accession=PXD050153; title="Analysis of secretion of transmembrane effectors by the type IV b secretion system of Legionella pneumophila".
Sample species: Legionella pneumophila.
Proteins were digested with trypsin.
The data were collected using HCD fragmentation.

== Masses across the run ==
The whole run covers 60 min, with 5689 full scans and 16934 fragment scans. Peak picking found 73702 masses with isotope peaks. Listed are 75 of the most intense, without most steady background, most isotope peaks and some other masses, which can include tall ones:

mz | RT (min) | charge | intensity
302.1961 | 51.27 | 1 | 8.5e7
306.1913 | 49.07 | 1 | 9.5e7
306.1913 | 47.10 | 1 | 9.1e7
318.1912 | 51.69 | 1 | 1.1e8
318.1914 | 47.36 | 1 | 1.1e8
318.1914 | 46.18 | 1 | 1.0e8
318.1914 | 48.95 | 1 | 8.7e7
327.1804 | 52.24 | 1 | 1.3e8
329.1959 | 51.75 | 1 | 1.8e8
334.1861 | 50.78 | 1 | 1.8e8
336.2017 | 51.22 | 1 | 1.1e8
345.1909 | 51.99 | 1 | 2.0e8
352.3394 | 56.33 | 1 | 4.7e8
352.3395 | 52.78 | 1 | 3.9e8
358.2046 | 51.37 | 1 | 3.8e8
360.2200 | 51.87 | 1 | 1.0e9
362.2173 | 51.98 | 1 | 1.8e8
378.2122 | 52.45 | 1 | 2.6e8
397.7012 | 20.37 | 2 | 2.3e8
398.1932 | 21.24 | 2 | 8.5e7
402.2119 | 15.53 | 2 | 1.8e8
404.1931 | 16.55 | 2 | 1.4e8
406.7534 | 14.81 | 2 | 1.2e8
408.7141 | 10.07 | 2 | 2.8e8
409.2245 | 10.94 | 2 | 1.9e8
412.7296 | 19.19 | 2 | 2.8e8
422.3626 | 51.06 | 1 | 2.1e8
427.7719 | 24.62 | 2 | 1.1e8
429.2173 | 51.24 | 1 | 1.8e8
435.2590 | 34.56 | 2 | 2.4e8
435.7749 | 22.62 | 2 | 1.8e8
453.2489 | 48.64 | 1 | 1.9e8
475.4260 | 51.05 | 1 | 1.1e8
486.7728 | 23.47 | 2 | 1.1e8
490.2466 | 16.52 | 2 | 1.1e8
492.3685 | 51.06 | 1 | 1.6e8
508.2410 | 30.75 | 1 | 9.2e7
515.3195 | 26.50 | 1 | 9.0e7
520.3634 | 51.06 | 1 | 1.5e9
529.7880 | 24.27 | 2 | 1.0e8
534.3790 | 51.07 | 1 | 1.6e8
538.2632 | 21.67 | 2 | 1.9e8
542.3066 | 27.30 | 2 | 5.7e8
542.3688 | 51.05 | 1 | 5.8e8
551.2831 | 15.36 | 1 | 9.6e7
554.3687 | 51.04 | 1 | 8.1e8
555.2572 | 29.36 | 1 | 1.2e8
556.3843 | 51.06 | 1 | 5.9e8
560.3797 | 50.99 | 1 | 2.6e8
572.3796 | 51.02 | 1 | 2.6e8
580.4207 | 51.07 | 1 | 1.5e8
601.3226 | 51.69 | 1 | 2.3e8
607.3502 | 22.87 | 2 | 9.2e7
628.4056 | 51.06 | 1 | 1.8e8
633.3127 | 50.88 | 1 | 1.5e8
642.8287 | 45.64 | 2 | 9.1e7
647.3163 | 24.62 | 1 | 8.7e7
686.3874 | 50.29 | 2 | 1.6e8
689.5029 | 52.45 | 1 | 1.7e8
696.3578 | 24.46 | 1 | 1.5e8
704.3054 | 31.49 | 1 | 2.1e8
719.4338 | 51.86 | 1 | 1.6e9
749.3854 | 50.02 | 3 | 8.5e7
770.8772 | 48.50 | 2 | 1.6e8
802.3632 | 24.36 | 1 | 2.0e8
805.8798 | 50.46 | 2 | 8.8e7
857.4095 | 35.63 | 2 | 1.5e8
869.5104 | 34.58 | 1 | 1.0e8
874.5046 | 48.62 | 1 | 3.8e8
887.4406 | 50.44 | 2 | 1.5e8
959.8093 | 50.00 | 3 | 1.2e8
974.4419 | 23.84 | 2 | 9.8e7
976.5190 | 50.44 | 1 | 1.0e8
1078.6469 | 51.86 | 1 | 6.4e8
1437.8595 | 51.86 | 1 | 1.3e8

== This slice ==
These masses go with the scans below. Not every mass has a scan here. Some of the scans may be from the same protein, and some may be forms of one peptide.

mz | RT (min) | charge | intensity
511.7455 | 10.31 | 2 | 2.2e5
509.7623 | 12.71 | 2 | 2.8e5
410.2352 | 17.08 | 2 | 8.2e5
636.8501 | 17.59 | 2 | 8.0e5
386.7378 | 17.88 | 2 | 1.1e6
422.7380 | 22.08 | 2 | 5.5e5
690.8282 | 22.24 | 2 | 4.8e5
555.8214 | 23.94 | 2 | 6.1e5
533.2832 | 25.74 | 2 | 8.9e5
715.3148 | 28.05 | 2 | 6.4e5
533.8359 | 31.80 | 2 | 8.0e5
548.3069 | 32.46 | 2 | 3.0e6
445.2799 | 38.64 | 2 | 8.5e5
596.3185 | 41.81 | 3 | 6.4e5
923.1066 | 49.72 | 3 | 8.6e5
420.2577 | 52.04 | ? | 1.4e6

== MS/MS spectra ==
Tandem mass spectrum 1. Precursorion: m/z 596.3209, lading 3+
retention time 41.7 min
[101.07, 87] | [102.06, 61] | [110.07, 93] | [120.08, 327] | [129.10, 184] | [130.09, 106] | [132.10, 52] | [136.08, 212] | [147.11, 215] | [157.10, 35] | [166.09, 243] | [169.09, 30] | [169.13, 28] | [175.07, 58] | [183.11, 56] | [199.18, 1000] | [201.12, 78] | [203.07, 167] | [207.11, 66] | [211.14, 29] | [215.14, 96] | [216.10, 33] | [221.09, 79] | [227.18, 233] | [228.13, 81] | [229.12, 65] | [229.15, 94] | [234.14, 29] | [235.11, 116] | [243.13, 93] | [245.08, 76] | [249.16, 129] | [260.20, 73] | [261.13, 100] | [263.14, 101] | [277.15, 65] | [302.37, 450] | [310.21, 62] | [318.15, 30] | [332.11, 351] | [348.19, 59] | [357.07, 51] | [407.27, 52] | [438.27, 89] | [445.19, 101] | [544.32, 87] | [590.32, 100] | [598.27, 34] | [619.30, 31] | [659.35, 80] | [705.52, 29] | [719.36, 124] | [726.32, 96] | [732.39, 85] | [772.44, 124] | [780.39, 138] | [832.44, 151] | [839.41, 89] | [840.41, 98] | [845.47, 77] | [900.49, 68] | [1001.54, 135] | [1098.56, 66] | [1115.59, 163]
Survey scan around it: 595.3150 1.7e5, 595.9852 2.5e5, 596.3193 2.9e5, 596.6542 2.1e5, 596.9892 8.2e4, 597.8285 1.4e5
Putative peptide: LISDELNTQLDHFIK isolated at M+1 (prob. 99%)
What each peak is:
m/z 147.11: y1
m/z 260.20: y2
m/z 407.27: y3
m/z 544.32: y4
m/z 659.35: y5
m/z 772.44: y6
m/z 900.49: y7
m/z 1001.54: y8
m/z 1115.59: y9
m/z 780.39: y13++
m/z 227.18: b2
m/z 129.10: y1-H2O
m/z 130.09: y1-NH3
m/z 1098.56: y9-NH3
m/z 199.18: a2
m/z 175.07: SD-CO internal
m/z 183.11: IS-H2O internal
m/z 201.12: IS internal
m/z 203.07: SD internal
m/z 215.14: EL-CO internal
m/z 216.10: NT internal
m/z 228.13: LN internal
m/z 229.12: LD internal
m/z 243.13: EL internal
m/z 245.08: DE internal
m/z 332.11: SDE internal
m/z 445.19: ISDE internal
m/z 101.07: imm Q
m/z 102.06: imm E
m/z 110.07: imm H
m/z 120.08: imm F

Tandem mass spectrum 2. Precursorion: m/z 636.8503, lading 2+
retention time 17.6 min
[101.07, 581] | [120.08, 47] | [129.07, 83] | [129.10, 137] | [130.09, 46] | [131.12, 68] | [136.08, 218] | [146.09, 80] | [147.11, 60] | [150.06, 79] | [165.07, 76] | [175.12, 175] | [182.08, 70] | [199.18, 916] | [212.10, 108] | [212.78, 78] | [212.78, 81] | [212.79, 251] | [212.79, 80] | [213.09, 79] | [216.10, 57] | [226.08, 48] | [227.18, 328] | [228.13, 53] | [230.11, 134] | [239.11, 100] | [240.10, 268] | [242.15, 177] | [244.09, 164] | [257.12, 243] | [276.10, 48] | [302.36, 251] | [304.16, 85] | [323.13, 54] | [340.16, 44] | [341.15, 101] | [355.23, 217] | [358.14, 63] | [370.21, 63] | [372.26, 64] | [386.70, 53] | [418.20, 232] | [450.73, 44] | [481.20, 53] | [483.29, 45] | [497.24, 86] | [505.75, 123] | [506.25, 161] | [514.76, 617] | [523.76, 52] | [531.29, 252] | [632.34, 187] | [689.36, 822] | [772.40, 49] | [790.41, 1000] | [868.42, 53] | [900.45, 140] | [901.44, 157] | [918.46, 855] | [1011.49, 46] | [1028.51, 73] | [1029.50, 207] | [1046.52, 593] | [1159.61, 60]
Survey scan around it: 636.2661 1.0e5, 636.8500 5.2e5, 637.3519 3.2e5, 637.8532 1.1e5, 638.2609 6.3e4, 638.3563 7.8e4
Putative peptide: LLQQTGTLNER (prob. 99%)
What each peak is:
m/z 175.12: y1
m/z 304.16: y2
m/z 418.20: y3
m/z 531.29: y4
m/z 632.34: y5
m/z 689.36: y6
m/z 790.41: y7
m/z 918.46: y8
m/z 1046.52: y9
m/z 523.76: y9++
m/z 1159.61: y10
m/z 227.18: b2
m/z 355.23: b3
m/z 483.29: b4
m/z 772.40: y7-H2O
m/z 386.70: y7-H2O++
m/z 900.45: y8-H2O
m/z 901.44: y8-NH3
m/z 450.73: y8-H2O++
m/z 1028.51: y9-H2O
m/z 1029.50: y9-NH3
m/z 514.76: y9-H2O++
m/z 199.18: a2
m/z 212.10: QT-H2O internal
m/z 216.10: NE-CO internal
m/z 226.08: NE-H2O internal
m/z 228.13: LN internal
m/z 230.11: QT internal
m/z 242.15: LQ internal
m/z 244.09: NE internal
m/z 257.12: QQ internal
m/z 370.21: LQQ internal
m/z 101.07: imm Q

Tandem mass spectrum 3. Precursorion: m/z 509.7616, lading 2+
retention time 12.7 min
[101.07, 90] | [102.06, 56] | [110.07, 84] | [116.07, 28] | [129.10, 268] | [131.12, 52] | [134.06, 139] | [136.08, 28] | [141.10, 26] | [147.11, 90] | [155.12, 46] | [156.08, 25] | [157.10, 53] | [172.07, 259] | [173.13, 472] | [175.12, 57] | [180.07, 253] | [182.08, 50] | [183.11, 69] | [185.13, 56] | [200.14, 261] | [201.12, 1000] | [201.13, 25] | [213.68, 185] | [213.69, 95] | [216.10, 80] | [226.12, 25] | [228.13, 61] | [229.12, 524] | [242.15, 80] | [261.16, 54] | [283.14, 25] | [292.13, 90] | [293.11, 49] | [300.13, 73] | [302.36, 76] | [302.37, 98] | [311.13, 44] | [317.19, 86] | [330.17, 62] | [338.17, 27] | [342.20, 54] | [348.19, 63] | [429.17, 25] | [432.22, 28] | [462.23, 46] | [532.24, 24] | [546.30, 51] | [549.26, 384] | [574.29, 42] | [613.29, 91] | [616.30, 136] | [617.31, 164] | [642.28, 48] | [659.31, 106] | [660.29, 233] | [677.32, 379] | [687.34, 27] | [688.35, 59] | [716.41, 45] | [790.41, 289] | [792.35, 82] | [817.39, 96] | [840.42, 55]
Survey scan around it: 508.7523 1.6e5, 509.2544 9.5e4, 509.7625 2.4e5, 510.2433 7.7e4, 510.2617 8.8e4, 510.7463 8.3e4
Putative peptide: DLIQSNSNK (prob. 99%)
What each peak is:
m/z 147.11: y1
m/z 261.16: y2
m/z 348.19: y3
m/z 462.23: y4
m/z 549.26: y5
m/z 677.32: y6
m/z 790.41: y7
m/z 229.12: b2
m/z 342.20: b3
m/z 129.10: y1-H2O
m/z 532.24: y5-NH3
m/z 659.31: y6-H2O
m/z 660.29: y6-NH3
m/z 201.12: a2
m/z 216.10: QS internal
m/z 242.15: IQ internal
m/z 101.07: imm Q

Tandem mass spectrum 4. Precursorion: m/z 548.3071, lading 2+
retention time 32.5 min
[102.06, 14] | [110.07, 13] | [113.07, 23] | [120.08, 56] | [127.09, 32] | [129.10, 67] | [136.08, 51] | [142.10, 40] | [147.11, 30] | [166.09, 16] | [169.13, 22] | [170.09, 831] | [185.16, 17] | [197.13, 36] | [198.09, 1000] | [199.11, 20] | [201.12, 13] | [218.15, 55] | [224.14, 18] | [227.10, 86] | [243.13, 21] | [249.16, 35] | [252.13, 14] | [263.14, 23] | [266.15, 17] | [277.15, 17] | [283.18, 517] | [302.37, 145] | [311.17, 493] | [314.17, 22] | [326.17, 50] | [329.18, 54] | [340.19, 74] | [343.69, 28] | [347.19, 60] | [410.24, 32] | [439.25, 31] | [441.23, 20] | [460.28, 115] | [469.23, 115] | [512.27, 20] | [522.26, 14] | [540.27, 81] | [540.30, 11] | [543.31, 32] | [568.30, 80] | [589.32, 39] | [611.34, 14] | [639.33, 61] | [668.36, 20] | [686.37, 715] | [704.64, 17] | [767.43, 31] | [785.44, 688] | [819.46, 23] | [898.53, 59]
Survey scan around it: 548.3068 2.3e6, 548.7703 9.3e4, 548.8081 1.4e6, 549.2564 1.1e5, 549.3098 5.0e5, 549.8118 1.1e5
Putative peptide: LYYLPVEAK (prob. 70%)
What each peak is:
m/z 147.11: y1
m/z 218.15: y2
m/z 347.19: y3
m/z 543.31: y5
m/z 819.46: y7
m/z 277.15: b2
m/z 129.10: y1-H2O
m/z 201.12: y2-NH3
m/z 329.18: y3-H2O
m/z 249.16: a2
m/z 102.06: imm E
m/z 136.08: imm Y

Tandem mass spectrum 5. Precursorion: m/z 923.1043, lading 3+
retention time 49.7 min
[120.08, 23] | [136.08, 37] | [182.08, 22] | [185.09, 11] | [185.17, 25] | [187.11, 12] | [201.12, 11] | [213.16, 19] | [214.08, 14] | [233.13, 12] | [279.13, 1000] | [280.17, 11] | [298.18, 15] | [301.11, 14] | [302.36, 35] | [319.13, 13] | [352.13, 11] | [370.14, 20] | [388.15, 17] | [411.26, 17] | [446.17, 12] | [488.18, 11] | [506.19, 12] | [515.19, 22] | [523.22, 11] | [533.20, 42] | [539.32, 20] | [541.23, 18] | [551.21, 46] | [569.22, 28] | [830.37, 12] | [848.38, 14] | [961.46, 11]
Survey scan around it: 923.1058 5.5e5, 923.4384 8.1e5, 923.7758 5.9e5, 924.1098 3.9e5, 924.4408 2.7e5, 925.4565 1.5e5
Putative peptide: not identified

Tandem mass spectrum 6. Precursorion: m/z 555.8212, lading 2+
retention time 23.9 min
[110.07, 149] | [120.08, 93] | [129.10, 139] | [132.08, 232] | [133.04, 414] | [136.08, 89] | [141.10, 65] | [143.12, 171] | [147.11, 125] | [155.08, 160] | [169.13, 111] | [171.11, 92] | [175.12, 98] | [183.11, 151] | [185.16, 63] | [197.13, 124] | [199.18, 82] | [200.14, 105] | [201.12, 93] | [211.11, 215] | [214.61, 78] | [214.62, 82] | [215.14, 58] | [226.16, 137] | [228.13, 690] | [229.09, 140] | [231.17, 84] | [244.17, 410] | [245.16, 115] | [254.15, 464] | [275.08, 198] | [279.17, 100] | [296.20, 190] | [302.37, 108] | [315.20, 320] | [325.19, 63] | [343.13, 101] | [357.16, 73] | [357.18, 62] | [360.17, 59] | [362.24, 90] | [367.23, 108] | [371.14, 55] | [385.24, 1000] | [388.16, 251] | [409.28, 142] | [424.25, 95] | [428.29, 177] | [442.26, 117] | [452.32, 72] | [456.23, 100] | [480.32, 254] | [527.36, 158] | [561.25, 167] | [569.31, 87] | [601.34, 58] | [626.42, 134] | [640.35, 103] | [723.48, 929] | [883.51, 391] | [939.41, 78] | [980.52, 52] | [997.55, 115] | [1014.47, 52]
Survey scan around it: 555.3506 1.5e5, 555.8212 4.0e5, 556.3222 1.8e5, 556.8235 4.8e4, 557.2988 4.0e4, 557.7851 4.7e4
Putative peptide: INC[Carbamidomethyl]PVVIAPK (prob. 99%)
What each peak is:
m/z 147.11: y1
m/z 244.17: y2
m/z 315.20: y3
m/z 428.29: y4
m/z 527.36: y5
m/z 626.42: y6
m/z 723.48: y7
m/z 362.24: y7++
m/z 883.51: y8
m/z 442.26: y8++
m/z 997.55: y9
m/z 228.13: b2
m/z 388.16: b3
m/z 129.10: y1-H2O
m/z 226.16: y2-H2O
m/z 980.52: y9-NH3
m/z 211.11: b2-NH3
m/z 371.14: b3-NH3
m/z 200.14: a2
m/z 360.17: a3
m/z 296.20: PVV internal
m/z 357.16: C[Carbamidomethyl]PV internal
m/z 409.28: PVVI internal
m/z 456.23: C[Carbamidomethyl]PVV internal
m/z 480.32: PVVIA internal
m/z 133.04: imm C(cam)

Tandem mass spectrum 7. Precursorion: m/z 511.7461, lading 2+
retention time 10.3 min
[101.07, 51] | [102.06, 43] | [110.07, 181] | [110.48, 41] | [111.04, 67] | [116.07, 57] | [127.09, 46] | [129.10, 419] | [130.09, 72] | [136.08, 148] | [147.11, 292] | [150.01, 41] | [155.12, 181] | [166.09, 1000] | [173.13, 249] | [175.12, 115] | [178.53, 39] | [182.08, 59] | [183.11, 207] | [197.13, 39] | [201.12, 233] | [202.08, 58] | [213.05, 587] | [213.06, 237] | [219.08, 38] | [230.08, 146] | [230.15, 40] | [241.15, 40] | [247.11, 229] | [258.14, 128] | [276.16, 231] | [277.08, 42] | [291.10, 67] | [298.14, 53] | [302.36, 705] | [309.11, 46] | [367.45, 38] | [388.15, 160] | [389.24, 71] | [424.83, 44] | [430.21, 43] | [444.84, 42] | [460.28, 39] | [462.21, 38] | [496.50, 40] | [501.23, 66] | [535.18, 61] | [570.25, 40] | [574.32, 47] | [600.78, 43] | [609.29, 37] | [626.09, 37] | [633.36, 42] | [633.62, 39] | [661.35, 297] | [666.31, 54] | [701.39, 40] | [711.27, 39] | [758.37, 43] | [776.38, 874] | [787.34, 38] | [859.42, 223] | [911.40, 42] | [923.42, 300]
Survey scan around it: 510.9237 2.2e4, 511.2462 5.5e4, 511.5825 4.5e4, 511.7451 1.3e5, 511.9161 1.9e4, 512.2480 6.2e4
Putative peptide: VM[Oxidation]DSNALEK (prob. 99%)
What each peak is:
m/z 147.11: y1
m/z 276.16: y2
m/z 389.24: y3
m/z 460.28: y4
m/z 574.32: y5
m/z 661.35: y6
m/z 776.38: y7
m/z 923.42: y8
m/z 462.21: y8++
m/z 247.11: b2
m/z 129.10: y1-H2O
m/z 130.09: y1-NH3
m/z 258.14: y2-H2O
m/z 758.37: y7-H2O
m/z 859.42: y8-CH4SO
m/z 430.21: y8-CH4SO++
m/z 183.11: b2-CH4SO
m/z 298.14: b3-CH4SO
m/z 570.25: b6-CH4SO
m/z 388.15: DSNA internal
m/z 102.06: imm E

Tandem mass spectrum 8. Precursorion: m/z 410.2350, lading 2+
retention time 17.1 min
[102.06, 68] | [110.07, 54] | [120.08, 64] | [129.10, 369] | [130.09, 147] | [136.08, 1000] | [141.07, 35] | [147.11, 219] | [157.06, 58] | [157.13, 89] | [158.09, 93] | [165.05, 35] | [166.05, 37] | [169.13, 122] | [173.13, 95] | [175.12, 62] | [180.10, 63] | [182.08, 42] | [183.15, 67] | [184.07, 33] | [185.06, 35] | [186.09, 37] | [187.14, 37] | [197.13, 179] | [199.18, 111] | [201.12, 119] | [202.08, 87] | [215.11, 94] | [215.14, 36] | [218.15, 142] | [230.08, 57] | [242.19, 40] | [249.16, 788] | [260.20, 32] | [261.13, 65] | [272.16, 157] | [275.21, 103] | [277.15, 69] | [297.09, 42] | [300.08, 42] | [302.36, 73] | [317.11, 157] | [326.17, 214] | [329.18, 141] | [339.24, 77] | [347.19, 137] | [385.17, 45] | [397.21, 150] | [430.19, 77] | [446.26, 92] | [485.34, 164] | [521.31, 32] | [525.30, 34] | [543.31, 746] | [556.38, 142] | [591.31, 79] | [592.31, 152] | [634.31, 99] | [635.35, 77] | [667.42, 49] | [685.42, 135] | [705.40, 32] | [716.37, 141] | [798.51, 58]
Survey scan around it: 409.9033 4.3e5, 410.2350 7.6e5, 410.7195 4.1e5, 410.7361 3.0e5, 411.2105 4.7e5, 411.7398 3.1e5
Putative peptide: YLPVEAK (prob. 99%)
What each peak is:
m/z 147.11: y1
m/z 218.15: y2
m/z 347.19: y3
m/z 446.26: y4
m/z 543.31: y5
m/z 272.16: y5++
m/z 277.15: b2
m/z 129.10: y1-H2O
m/z 130.09: y1-NH3
m/z 201.12: y2-NH3
m/z 329.18: y3-H2O
m/z 525.30: y5-H2O
m/z 249.16: a2
m/z 169.13: PV-CO internal
m/z 197.13: PV internal
m/z 326.17: PVE internal
m/z 397.21: PVEA internal
m/z 102.06: imm E
m/z 136.08: imm Y

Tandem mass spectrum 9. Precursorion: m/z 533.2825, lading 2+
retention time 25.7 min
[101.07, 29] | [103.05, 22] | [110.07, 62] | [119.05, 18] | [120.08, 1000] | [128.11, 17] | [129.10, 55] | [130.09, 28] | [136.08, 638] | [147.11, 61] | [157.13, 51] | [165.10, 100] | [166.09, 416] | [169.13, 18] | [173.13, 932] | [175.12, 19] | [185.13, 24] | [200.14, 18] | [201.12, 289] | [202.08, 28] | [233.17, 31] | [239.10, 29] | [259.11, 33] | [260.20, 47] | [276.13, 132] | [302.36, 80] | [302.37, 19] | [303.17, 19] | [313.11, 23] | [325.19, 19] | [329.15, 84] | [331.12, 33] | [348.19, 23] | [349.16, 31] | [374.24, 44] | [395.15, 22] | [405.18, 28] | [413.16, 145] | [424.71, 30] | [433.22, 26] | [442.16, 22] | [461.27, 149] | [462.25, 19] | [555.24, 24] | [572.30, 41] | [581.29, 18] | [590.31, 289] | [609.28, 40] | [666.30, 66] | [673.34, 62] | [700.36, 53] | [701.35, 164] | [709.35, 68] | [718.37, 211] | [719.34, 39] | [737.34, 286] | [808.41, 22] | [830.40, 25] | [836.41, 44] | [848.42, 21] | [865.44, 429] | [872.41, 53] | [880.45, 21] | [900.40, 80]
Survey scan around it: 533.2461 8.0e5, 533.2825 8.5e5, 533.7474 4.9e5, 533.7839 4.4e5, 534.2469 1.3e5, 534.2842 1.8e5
Putative peptide: SLFQESNLK (prob. 99%)
What each peak is:
m/z 147.11: y1
m/z 260.20: y2
m/z 374.24: y3
m/z 461.27: y4
m/z 590.31: y5
m/z 718.37: y6
m/z 865.44: y7
m/z 433.22: y7++
m/z 201.12: b2
m/z 348.19: b3
m/z 129.10: y1-H2O
m/z 130.09: y1-NH3
m/z 572.30: y5-H2O
m/z 700.36: y6-H2O
m/z 701.35: y6-NH3
m/z 848.42: y7-NH3
m/z 424.71: y7-NH3++
m/z 173.13: a2
m/z 202.08: SN internal
m/z 276.13: FQ internal
m/z 313.11: ESN-H2O internal
m/z 331.12: ESN internal
m/z 405.18: FQE internal
m/z 101.07: imm Q
m/z 120.08: imm F

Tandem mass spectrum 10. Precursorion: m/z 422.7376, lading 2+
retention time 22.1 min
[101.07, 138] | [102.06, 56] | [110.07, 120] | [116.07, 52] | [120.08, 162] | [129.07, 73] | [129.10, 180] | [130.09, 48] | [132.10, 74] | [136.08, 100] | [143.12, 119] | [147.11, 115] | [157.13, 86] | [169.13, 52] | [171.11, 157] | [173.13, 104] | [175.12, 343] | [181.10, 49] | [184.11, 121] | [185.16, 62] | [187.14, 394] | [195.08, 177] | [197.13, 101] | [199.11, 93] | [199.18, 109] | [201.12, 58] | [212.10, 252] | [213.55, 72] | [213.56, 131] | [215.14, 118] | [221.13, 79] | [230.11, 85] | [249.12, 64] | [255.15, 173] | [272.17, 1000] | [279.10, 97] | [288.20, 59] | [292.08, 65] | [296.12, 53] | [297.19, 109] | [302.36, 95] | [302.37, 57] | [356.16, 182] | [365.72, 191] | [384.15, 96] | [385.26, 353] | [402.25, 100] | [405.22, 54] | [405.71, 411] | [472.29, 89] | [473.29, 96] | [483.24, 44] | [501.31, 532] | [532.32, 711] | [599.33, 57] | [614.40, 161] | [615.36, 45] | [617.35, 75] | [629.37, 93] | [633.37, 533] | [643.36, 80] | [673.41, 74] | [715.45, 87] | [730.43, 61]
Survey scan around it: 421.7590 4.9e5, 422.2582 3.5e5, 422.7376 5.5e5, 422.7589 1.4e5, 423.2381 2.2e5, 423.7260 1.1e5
Putative peptide: NPTFIPR (prob. 99%)
What each peak is:
m/z 175.12: y1
m/z 272.17: y2
m/z 385.26: y3
m/z 532.32: y4
m/z 633.37: y5
m/z 730.43: y6
m/z 365.72: y6++
m/z 212.10: b2
m/z 255.15: y2-NH3
m/z 615.36: y5-H2O
m/z 195.08: b2-NH3
m/z 296.12: b3-NH3
m/z 184.11: a2
m/z 171.11: PT-CO internal
m/z 181.10: PT-H2O internal
m/z 199.11: PT internal
m/z 221.13: TF-CO internal
m/z 249.12: TF internal
m/z 120.08: imm F

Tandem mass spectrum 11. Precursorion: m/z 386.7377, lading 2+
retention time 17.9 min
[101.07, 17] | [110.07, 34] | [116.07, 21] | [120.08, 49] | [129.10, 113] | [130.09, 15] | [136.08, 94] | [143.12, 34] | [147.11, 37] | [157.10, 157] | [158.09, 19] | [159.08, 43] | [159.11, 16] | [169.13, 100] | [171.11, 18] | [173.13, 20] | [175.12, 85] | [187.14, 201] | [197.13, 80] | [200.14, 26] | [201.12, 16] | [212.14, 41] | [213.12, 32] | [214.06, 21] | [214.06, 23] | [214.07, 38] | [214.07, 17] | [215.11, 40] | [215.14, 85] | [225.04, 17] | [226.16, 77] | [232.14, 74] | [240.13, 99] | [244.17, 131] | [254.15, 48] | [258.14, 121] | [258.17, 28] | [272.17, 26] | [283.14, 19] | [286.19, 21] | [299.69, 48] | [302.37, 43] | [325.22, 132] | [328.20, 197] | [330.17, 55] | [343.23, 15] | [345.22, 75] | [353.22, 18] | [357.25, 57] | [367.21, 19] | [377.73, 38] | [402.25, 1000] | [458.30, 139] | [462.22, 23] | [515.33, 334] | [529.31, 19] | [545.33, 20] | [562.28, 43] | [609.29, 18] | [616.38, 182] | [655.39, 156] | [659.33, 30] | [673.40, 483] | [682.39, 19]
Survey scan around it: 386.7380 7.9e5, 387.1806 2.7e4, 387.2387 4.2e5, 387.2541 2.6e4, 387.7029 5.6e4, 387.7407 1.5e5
Putative peptide: VGTIGIGR (prob. 99%)
What each peak is:
m/z 175.12: y1
m/z 232.14: y2
m/z 345.22: y3
m/z 402.25: y4
m/z 515.33: y5
m/z 258.17: y5++
m/z 616.38: y6
m/z 673.40: y7
m/z 157.10: b2
m/z 258.14: b3
m/z 158.09: y1-NH3
m/z 215.11: y2-NH3
m/z 328.20: y3-NH3
m/z 299.69: y6-H2O++
m/z 655.39: y7-H2O
m/z 240.13: b3-H2O
m/z 353.22: b4-H2O
m/z 129.10: a2
m/z 377.73: p-H2O++
m/z 143.12: IG-CO internal
m/z 159.08: GT internal
m/z 171.11: IG internal
m/z 187.14: TI-CO internal
m/z 197.13: TI-H2O internal
m/z 215.14: TI internal

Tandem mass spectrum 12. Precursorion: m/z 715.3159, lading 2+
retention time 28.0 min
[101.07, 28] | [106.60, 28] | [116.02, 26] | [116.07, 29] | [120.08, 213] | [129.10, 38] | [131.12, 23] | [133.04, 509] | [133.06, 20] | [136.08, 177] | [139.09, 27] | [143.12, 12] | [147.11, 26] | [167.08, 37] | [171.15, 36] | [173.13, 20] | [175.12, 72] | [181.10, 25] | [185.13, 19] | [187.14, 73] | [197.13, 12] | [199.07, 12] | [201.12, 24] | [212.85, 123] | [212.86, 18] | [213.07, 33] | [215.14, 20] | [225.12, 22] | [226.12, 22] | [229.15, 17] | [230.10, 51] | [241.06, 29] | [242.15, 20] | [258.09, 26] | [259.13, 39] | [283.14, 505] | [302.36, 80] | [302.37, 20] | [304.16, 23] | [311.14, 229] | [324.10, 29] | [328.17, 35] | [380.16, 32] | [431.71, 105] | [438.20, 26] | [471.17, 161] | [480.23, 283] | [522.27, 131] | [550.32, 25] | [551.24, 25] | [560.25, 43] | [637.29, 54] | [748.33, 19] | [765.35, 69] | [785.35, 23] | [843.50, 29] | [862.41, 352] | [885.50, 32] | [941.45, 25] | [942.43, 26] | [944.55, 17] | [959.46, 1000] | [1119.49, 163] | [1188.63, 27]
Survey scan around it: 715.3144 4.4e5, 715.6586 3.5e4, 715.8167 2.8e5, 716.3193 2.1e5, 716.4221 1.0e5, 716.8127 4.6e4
Putative peptide: FYC[Carbamidomethyl]PPQDAFER (prob. 99%)
What each peak is:
m/z 175.12: y1
m/z 304.16: y2
m/z 522.27: y4
m/z 637.29: y5
m/z 765.35: y6
m/z 862.41: y7
m/z 431.71: y7++
m/z 959.46: y8
m/z 480.23: y8++
m/z 1119.49: y9
m/z 560.25: y9++
m/z 311.14: b2
m/z 471.17: b3
m/z 748.33: y6-NH3
m/z 941.45: y8-H2O
m/z 942.43: y8-NH3
m/z 551.24: y9-H2O++
m/z 283.14: a2
m/z 226.12: PQ internal
m/z 230.10: C[Carbamidomethyl]P-CO internal
m/z 258.09: C[Carbamidomethyl]P internal
m/z 324.10: YC[Carbamidomethyl] internal
m/z 438.20: PPQD internal
m/z 101.07: imm Q
m/z 120.08: imm F
m/z 133.04: imm C(cam)
m/z 136.08: imm Y

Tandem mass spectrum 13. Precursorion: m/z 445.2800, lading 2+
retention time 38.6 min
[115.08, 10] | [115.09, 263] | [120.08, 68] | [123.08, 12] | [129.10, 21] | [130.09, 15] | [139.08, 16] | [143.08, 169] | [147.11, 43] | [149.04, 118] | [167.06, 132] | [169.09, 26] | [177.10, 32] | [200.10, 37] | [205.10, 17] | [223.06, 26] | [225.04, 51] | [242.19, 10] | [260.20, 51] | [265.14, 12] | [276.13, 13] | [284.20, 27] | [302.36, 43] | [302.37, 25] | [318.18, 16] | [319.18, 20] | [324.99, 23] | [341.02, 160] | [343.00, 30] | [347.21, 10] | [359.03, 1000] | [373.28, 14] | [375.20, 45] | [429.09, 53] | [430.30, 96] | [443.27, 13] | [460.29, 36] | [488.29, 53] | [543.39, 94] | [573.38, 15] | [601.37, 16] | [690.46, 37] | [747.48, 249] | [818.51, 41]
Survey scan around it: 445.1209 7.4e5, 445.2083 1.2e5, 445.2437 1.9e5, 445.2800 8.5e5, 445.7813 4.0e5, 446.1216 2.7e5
Putative peptide: AAGFIGLLK (prob. 99%)
What each peak is:
m/z 147.11: y1
m/z 260.20: y2
m/z 373.28: y3
m/z 430.30: y4
m/z 543.39: y5
m/z 690.46: y6
m/z 747.48: y7
m/z 818.51: y8
m/z 143.08: b2
m/z 200.10: b3
m/z 129.10: y1-H2O
m/z 130.09: y1-NH3
m/z 242.19: y2-H2O
m/z 115.09: a2
m/z 276.13: AGF internal
m/z 284.20: IGL internal
m/z 318.18: GFI internal
m/z 375.20: GFIG internal
m/z 120.08: imm F

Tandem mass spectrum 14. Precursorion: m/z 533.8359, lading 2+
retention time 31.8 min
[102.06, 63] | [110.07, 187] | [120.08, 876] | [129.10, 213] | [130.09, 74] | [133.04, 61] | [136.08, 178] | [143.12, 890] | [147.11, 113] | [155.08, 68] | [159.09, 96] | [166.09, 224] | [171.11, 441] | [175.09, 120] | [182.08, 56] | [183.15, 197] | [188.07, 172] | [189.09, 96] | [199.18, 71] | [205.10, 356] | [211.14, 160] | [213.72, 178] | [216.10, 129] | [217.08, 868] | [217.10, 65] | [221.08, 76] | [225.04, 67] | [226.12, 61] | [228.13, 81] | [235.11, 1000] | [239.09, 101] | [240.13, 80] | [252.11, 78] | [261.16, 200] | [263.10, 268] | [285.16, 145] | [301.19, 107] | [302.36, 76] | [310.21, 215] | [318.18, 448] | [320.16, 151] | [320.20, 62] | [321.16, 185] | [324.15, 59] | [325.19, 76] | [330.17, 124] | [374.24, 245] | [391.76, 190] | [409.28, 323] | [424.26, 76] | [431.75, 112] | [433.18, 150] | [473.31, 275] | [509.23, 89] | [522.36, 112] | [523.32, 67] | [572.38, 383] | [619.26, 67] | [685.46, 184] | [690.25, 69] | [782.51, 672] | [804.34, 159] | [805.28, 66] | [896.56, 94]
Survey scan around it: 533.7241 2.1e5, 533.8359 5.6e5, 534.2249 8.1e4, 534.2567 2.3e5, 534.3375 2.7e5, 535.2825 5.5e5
Putative peptide: GLNPIVVINK (prob. 99%)
What each peak is:
m/z 147.11: y1
m/z 261.16: y2
m/z 374.24: y3
m/z 473.31: y4
m/z 572.38: y5
m/z 685.46: y6
m/z 782.51: y7
m/z 391.76: y7++
m/z 896.56: y8
m/z 171.11: b2
m/z 285.16: b3
m/z 129.10: y1-H2O
m/z 130.09: y1-NH3
m/z 143.12: a2
m/z 310.21: PIV internal
m/z 325.19: LNP internal
m/z 409.28: PIVV internal
m/z 424.26: NPIV internal
m/z 522.36: PIVVI internal

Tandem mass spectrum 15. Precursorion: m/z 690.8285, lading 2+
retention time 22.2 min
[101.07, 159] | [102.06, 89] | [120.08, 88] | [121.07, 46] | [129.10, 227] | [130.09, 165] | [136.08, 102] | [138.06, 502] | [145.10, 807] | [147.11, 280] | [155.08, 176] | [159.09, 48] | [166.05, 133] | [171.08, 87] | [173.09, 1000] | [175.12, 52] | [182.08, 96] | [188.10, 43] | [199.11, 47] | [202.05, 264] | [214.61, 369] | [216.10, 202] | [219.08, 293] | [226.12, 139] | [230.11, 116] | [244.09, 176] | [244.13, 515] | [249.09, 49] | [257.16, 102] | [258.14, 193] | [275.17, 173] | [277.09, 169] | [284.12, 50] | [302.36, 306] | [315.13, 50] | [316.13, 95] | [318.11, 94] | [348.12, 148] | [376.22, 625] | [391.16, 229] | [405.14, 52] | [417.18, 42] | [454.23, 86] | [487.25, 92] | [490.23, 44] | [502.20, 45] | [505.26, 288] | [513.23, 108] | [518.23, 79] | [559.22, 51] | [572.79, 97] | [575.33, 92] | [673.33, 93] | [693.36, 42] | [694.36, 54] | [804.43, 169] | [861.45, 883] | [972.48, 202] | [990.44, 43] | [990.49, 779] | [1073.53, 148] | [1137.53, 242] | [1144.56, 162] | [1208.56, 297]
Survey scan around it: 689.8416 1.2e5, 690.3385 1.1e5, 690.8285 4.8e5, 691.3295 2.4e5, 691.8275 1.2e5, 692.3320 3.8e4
Putative peptide: TAAM[Oxidation]EGIWETQK (prob. 99%)
What each peak is:
m/z 147.11: y1
m/z 275.17: y2
m/z 376.22: y3
m/z 505.26: y4
m/z 804.43: y6
m/z 861.45: y7
m/z 990.49: y8
m/z 1137.53: y9
m/z 1208.56: y10
m/z 173.09: b2
m/z 244.13: b3
m/z 391.16: b4
m/z 129.10: y1-H2O
m/z 130.09: y1-NH3
m/z 257.16: y2-H2O
m/z 258.14: y2-NH3
m/z 487.25: y4-H2O
m/z 673.33: y5-H2O
m/z 972.48: y8-H2O
m/z 1073.53: y9-CH4SO
m/z 1144.56: y10-CH4SO
m/z 155.08: b2-H2O
m/z 226.12: b3-H2O
m/z 502.20: b5-H2O
m/z 513.23: b6-CH4SO
m/z 559.22: b6-H2O
m/z 145.10: a2
m/z 219.08: AM[Oxidation] internal
m/z 230.11: TQ internal
m/z 249.09: M[Oxidation]E-CO internal
m/z 277.09: M[Oxidation]E internal
m/z 316.13: WE internal
m/z 348.12: AM[Oxidation]E internal
m/z 405.14: AM[Oxidation]EG internal
m/z 417.18: WET internal
m/z 101.07: imm Q
m/z 102.06: imm E
m/z 159.09: imm W

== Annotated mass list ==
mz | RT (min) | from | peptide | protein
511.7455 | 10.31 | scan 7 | VM[Oxidation]DSNALEK | typA
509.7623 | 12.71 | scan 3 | DLIQSNSNK | Class I SAM-dependent methyltransferase (A0AAN5PI54)
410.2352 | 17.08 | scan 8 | YLPVEAK | lpxK
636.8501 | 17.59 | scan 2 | LLQQTGTLNER | typA
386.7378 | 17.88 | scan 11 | VGTIGIGR | typA
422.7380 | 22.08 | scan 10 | NPTFIPR | Cytochrome ubiquinol oxidase subunit I (A0AAN5Q3E6)
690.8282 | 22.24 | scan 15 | TAAM[Oxidation]EGIWETQK | Cytochrome ubiquinol oxidase subunit I (A0AAN5Q3E6)
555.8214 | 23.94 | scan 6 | INC[Carbamidomethyl]PVVIAPK | lpxK
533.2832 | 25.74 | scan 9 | SLFQESNLK | Class I SAM-dependent methyltransferase (A0AAN5PI54)
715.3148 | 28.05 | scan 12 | FYC[Carbamidomethyl]PPQDAFER | Class I SAM-dependent methyltransferase (A0AAN5PI54)
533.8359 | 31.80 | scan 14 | GLNPIVVINK | typA
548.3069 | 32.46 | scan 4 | LYYLPVEAK (uncertain) | lpxK, if the peptide is right
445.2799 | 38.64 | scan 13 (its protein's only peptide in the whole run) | AAGFIGLLK | MFS transporter (A0A2S6EYV4) (rests on one peptide)
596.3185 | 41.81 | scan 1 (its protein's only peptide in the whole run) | LISDELNTQLDHFIK isolated at M+1 | ChbG/HpnK family deacetylase (A0A2S6EXK0) (rests on one peptide)
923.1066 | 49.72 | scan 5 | not assigned | -
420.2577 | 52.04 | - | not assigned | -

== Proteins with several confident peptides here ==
- Scans 2, 7, 11 and 14: 4 peptides of Large ribosomal subunit assembly factor BipA (typA, A0A130GGP1). These scans cover residues 25-35, 42-50, 120-129 and 218-225 of its 608 residues.
- Scans 3, 9 and 12: 3 peptides of Class I SAM-dependent methyltransferase (JBJ86_11910, A0AAN5PI54). These scans cover residues 37-45, 59-67 and 232-242 of its 273 residues.
- Scans 6 and 8: 2 peptides of Tetraacyldisaccharide 4'-kinase (lpxK, Q5ZUI0). These scans cover residues 118-127 and 298-304 of its 323 residues. Scan 4 may belong here too.
- Scans 10 and 15: 2 peptides of Cytochrome ubiquinol oxidase subunit I (JBK99_12205, A0AAN5Q3E6). These scans cover residues 174-180 and 250-261 of its 456 residues.